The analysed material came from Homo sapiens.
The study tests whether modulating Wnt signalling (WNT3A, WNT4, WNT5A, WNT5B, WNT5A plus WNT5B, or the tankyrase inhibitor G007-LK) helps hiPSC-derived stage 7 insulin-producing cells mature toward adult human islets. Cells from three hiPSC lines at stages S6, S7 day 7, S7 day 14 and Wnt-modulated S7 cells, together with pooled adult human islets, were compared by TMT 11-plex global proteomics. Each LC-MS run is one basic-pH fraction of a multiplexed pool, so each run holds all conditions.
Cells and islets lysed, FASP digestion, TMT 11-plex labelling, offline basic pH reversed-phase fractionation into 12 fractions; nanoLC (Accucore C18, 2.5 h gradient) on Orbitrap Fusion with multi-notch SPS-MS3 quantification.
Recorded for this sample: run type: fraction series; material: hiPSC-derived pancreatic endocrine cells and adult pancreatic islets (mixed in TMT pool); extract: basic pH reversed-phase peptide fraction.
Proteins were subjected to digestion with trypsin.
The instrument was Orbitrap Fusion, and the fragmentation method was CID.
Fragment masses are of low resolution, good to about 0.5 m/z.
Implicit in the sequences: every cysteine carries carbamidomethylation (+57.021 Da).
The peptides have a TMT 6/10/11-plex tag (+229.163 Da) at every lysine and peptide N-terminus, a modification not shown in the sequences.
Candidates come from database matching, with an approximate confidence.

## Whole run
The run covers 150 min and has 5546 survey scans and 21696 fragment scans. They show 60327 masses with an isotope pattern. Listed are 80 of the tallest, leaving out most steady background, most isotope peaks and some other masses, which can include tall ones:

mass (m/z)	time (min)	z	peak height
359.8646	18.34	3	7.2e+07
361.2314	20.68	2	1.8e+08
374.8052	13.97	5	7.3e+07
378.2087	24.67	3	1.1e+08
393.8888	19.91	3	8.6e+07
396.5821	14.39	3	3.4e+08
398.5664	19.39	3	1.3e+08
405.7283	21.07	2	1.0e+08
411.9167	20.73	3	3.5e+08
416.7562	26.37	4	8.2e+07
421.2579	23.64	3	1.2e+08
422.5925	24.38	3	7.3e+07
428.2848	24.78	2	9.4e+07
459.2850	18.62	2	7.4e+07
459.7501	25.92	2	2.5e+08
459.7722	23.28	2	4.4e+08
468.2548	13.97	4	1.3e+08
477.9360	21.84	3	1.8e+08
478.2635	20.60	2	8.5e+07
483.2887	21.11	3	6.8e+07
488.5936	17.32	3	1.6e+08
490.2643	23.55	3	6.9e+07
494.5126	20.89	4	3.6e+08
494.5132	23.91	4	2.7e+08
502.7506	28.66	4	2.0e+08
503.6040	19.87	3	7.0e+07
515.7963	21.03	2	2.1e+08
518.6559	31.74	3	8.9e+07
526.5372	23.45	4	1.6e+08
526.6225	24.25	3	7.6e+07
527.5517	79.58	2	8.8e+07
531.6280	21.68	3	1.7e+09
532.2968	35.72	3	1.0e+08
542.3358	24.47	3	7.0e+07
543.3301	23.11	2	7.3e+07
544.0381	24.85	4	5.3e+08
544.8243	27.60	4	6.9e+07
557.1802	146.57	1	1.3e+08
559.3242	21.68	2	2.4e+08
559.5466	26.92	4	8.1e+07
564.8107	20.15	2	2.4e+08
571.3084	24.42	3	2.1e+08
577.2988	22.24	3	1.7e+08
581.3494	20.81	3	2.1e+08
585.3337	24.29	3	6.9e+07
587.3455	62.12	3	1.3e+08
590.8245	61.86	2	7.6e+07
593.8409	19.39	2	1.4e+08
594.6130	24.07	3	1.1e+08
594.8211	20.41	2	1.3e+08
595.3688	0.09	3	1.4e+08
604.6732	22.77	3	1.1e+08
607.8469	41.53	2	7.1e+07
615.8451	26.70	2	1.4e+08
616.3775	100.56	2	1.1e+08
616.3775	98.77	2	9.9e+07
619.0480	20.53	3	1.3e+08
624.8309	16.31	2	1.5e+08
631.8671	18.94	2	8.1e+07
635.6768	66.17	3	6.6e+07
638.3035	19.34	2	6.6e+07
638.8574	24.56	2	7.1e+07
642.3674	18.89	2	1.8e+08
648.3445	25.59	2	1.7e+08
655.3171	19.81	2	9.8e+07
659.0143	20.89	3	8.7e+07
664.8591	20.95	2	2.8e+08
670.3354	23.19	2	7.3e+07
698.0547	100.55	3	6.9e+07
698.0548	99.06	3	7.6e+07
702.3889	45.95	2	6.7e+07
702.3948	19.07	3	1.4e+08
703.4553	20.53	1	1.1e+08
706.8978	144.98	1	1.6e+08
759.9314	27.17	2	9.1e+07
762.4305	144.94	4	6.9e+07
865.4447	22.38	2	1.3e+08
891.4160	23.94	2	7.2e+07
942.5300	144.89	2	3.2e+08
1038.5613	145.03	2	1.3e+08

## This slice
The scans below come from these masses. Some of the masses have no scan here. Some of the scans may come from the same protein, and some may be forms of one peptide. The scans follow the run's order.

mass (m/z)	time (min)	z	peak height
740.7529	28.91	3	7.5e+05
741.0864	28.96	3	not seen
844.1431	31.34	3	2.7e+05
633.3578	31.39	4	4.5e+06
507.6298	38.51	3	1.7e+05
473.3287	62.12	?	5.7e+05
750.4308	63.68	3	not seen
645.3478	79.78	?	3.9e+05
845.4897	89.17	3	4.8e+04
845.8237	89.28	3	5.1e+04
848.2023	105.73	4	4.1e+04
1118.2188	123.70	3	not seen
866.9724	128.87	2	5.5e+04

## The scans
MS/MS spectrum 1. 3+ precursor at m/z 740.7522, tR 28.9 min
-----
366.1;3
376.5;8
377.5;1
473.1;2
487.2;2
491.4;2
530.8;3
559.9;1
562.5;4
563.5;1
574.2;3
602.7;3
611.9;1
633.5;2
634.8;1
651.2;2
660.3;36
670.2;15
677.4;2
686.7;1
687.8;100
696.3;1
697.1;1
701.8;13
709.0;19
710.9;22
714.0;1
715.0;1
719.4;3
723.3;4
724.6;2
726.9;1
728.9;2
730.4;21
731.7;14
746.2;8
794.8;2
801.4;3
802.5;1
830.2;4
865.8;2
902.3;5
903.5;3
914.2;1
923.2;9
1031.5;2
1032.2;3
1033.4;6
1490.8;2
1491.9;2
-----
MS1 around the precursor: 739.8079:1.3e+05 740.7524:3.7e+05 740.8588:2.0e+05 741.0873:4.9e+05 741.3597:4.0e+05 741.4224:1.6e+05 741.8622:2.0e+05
Fragment assignments:
y1	376.5
y3	562.5
y4	633.5
y5	730.4
y5^2	366.1
y6	801.4
b8^2	574.2
b9^2	602.7
b12	1490.8
b12^2	746.2
b14^2	830.2
b15^2	865.8
b16^2	923.2
y12^2 or b10^2	660.3
b11-H2O^2 or b11-NH3^2	701.8
y1 iso1	377.5
y3 iso1	563.5
y6 iso1	802.5
b12 iso1	1491.9
Top candidate: LKGSGASSGDTAPAADK
Match confidence: high

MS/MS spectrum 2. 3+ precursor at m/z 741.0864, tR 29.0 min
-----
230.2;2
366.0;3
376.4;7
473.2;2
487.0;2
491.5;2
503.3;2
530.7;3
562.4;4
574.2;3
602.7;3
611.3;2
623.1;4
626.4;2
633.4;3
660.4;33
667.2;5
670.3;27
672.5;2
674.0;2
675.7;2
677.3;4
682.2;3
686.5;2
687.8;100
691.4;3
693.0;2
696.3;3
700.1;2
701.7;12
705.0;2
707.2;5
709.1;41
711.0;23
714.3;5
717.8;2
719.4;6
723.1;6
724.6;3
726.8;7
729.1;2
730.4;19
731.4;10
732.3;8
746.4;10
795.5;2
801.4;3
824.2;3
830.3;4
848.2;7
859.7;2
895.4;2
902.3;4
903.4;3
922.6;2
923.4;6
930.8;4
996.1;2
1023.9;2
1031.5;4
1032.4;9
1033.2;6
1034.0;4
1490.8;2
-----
Fragment assignments:
y1	376.4
y3	562.4
y4	633.4
y5	730.4
y6	801.4
b12	1490.8
b12^2	746.4
b14^2	830.3
b11-H2O^2	701.7
a2	672.5
y12^2 or b10^2	660.4
y5 iso1	731.4
Top candidate: LKGSGASSGDTAPAADK selected as M+1
Match confidence: high

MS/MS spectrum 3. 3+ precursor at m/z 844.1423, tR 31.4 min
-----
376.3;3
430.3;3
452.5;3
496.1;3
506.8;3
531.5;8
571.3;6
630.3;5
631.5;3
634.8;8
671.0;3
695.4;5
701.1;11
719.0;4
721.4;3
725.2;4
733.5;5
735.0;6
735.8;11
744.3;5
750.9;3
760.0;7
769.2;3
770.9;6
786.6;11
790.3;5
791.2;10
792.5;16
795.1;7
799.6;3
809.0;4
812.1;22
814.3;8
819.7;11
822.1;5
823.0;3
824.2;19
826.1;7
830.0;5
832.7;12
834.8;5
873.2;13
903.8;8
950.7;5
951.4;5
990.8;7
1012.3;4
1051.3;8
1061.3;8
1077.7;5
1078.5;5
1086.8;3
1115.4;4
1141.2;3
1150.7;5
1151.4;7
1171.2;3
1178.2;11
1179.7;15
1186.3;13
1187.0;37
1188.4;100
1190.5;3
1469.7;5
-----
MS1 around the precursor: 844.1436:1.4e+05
Fragment assignments:
y1	376.3
y4	903.8
y4^2	452.5
y5	990.8
y5^2	496.1
y6^2	531.5
y10^2	760.0
y12^2	873.2
y13^2	951.4
y13^3	634.8
y15^2	1051.3
y15^3	701.1
b2	430.3
b4	630.3
b5	786.6
b8^2	571.3
b10^2	671.0
b11	1469.7
b11^2	735.8
b12^2	770.9
Top candidate: AEAERPEEQAEASGLKK
Match confidence: high

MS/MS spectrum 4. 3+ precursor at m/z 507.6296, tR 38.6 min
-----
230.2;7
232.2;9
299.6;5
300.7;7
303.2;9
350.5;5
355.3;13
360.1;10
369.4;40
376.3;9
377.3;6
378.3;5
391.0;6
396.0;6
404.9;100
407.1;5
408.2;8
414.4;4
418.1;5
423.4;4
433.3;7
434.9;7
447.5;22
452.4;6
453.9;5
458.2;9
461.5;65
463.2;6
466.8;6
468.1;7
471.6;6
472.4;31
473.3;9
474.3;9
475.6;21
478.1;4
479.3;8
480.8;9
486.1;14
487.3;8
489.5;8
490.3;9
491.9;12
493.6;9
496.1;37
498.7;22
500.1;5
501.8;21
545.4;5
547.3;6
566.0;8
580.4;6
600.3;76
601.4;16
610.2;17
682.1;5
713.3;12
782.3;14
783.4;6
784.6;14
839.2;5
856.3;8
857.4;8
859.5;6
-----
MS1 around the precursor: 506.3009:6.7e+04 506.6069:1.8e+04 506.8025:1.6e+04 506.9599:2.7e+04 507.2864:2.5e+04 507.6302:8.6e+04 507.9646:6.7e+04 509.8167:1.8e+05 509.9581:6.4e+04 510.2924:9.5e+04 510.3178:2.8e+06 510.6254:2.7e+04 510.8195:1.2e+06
Fragment assignments:
y2	303.2
y6	713.3
y7	784.6
b5^2	369.4
b6^2	404.9
b9^2	545.4
b10^2	610.2
y8^2 or b7^2	461.5
y5 or b4	600.3
precursor-H2O^3	501.8
Top candidate: LLGSHALPAEQR
Match confidence: high

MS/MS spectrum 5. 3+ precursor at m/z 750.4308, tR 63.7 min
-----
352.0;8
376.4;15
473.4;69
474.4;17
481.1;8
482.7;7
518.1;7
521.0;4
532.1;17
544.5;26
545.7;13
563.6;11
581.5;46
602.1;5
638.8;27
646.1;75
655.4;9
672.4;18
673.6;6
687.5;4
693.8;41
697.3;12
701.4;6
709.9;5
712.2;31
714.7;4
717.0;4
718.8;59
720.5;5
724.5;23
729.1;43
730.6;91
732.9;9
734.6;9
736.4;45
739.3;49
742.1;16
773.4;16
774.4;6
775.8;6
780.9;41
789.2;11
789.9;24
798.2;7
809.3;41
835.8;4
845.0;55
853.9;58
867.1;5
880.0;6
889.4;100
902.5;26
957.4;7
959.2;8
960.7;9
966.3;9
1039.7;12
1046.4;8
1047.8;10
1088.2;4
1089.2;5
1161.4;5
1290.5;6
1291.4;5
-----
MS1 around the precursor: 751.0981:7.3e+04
Fragment assignments:
y1	376.4
y2	473.4
y3	544.5
y4	672.4
y5	773.4
y10^2	687.5
b2^2	352.0
b6^2	532.1
b7^2	581.5
b8^2	646.1
b9^2	739.3
b11^2	853.9
b12^2	889.4
y4-NH3	655.4
b12-H2O^2	880.0
y2 iso1	474.4
y4 iso1	673.6
Top candidate: KDSSSVVEWTQAPK
Match confidence: high

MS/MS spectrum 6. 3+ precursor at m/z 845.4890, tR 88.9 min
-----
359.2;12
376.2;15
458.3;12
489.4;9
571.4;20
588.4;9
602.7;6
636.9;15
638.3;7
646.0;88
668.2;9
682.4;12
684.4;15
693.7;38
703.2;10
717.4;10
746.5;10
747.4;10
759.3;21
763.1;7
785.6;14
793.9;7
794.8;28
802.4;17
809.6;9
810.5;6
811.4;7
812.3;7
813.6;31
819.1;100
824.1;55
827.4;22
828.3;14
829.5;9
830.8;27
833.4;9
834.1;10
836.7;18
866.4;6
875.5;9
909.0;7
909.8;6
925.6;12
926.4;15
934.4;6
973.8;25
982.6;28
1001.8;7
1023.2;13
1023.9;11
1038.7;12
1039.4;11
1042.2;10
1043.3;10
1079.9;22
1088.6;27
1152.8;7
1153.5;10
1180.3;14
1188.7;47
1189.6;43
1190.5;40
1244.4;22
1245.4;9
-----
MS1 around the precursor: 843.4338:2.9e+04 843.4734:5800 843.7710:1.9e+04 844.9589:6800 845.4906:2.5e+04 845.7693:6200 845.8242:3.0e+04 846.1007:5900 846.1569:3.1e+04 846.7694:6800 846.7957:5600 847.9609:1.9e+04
Fragment assignments:
y1	376.2
y2	489.4
y3	588.4
y4	717.4
y6^2	602.7
y7^2	646.0
y9^2	747.4
y10^2	811.4
y11^2	875.5
y12^2	926.4
y13^2	982.6
y14^2	1039.4
y15^2	1088.6
b2	458.3
b3	571.4
b4	684.4
b5	785.6
b14^2	1023.9
y11-H2O^2	866.4
Top candidate: EVILTQESDSKEEVIK
Match confidence: high

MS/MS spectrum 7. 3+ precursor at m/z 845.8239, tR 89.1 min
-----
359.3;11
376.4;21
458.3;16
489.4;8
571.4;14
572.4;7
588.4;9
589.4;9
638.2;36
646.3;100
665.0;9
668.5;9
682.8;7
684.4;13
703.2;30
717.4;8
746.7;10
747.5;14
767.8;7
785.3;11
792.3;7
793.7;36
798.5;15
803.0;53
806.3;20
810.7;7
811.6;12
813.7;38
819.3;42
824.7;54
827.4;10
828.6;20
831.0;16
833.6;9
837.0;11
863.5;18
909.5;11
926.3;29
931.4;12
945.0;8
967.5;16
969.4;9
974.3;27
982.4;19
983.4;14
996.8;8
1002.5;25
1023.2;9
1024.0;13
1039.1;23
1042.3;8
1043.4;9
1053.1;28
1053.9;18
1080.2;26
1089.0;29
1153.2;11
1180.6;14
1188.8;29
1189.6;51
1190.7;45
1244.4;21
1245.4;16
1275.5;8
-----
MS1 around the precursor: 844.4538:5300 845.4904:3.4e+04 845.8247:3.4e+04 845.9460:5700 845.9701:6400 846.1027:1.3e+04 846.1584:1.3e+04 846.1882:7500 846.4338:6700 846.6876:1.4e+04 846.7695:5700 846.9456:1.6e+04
Fragment assignments:
y1	376.4
y2	489.4
y3	588.4
y4	717.4
y7^2	646.3
y10^2	811.6
y12^2	926.3
y13^2	982.4
y14^2	1039.1
y15^2	1089.0
b2	458.3
b4	684.4
b5	785.3
b12^2	909.5
b13^2	974.3
b14^2	1024.0
y5-H2O	828.6
b3 or y3-NH3	571.4
Top candidate: EVILTQESDSKEEVIK selected as M+1
Match confidence: high

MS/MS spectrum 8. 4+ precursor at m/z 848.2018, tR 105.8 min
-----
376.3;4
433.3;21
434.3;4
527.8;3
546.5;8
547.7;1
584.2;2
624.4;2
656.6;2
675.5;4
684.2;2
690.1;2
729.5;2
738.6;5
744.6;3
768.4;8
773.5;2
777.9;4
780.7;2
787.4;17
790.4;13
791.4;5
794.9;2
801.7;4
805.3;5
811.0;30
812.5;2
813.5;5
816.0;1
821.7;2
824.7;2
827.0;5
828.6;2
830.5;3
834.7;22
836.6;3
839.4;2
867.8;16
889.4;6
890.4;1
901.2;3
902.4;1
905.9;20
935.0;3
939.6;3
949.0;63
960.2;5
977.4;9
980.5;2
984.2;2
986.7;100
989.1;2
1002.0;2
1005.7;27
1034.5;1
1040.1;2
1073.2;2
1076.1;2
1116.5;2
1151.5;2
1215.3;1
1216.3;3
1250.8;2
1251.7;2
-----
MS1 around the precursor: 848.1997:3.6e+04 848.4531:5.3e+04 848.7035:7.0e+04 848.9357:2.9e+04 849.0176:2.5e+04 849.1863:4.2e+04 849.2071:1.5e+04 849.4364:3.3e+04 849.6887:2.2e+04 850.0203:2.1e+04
Fragment assignments:
y1	376.3
y2	433.3
y3	546.5
y4	675.5
y5	790.4
b19^3	787.4
b20^3	811.0
b21^3	834.7
b22^3	867.8
b23^3	905.9
b24^3	949.0
b25^3	986.7
b26^3	1005.7
b5-H2O or b18^3	768.4
y2 iso1	434.3
y3 iso1	547.7
y5 iso1	791.4
Top candidate: SLQEVDEQPQHPLHVTYAGAAVDELGK
Match confidence: high

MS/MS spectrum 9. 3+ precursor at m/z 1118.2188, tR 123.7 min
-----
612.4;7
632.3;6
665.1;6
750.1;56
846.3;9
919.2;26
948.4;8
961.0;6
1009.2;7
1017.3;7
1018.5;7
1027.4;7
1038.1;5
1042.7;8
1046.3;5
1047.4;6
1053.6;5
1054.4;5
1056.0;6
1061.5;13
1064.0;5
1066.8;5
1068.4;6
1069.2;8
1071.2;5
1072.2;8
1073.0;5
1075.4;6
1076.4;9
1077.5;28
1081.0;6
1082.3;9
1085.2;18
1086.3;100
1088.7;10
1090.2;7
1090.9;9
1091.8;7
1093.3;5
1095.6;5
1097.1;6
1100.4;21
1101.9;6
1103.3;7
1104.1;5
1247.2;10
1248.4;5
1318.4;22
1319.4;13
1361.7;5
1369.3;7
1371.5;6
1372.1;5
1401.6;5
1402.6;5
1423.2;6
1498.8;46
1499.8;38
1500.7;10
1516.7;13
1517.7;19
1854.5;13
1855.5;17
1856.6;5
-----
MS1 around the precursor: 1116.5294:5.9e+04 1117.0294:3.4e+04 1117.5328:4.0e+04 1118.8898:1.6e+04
Fragment assignments:
y6	612.4
y8	846.3
y10	1046.3
y13	1401.6
y14	1498.8
y14^2	750.1
y20^2	1053.6
b3	632.3
b8	1061.5
b10	1247.2
b11	1318.4
b13	1516.7
b9-H2O	1100.4
y17^2 or b16-H2O^2	919.2
b10 iso1	1248.4
b11 iso1	1319.4
y13 iso1	1402.6
y14 iso1	1499.8
Top candidate: ESWPGMGSGEAPTPLQPPEEVTPHPATPAR
Match confidence: fairly high

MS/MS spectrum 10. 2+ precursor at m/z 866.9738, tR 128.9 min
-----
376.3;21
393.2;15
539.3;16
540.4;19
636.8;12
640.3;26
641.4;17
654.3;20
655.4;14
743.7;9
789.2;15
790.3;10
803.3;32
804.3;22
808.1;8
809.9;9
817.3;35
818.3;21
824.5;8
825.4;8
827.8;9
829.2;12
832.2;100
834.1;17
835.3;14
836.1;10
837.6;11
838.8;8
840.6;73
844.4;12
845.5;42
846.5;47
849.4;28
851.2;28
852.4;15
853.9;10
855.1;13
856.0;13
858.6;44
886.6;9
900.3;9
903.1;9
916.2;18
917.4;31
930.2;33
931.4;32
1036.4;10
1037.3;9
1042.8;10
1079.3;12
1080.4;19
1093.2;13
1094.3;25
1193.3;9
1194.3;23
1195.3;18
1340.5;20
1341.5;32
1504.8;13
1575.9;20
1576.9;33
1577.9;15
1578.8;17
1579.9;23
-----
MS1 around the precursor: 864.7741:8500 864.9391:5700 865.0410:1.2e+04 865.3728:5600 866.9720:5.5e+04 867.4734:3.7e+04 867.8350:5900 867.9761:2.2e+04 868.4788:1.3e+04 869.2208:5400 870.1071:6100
Fragment assignments:
y1	376.3
y2	539.3
y3	640.3
y4	803.3
y5	916.2
y6	1079.3
y7	1193.3
b1	393.2
b3	654.3
b4	817.3
b5	930.2
b7	1194.3
b2 or y6^2	540.4
y8 or b8-NH3	1340.5
b4 iso1	818.3
b7 iso1	1195.3
Top candidate: YFNYLYTYK
Match confidence: high

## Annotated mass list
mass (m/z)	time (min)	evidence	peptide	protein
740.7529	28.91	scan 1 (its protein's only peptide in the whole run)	LKGSGASSGDTAPAADK	ALG9 (rests on one peptide)
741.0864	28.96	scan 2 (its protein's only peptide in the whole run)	LKGSGASSGDTAPAADK selected as M+1	ALG9 (rests on one peptide)
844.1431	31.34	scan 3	AEAERPEEQAEASGLKK	AKAP12
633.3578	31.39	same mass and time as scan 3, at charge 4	AEAERPEEQAEASGLKK	AKAP12
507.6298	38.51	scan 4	LLGSHALPAEQR	TENT4B
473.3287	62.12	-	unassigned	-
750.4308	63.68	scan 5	KDSSSVVEWTQAPK	TBC1D15
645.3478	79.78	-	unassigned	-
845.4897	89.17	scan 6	EVILTQESDSKEEVIK	TBC1D23
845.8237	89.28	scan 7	EVILTQESDSKEEVIK selected as M+1	TBC1D23
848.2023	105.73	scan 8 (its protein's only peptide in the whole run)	SLQEVDEQPQHPLHVTYAGAAVDELGK	PEBP1 (rests on one peptide)
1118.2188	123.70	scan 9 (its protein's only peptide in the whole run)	ESWPGMGSGEAPTPLQPPEEVTPHPATPAR	KIF1C (rests on one peptide)
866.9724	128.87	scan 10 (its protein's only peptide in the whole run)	YFNYLYTYK	EXT2 (rests on one peptide)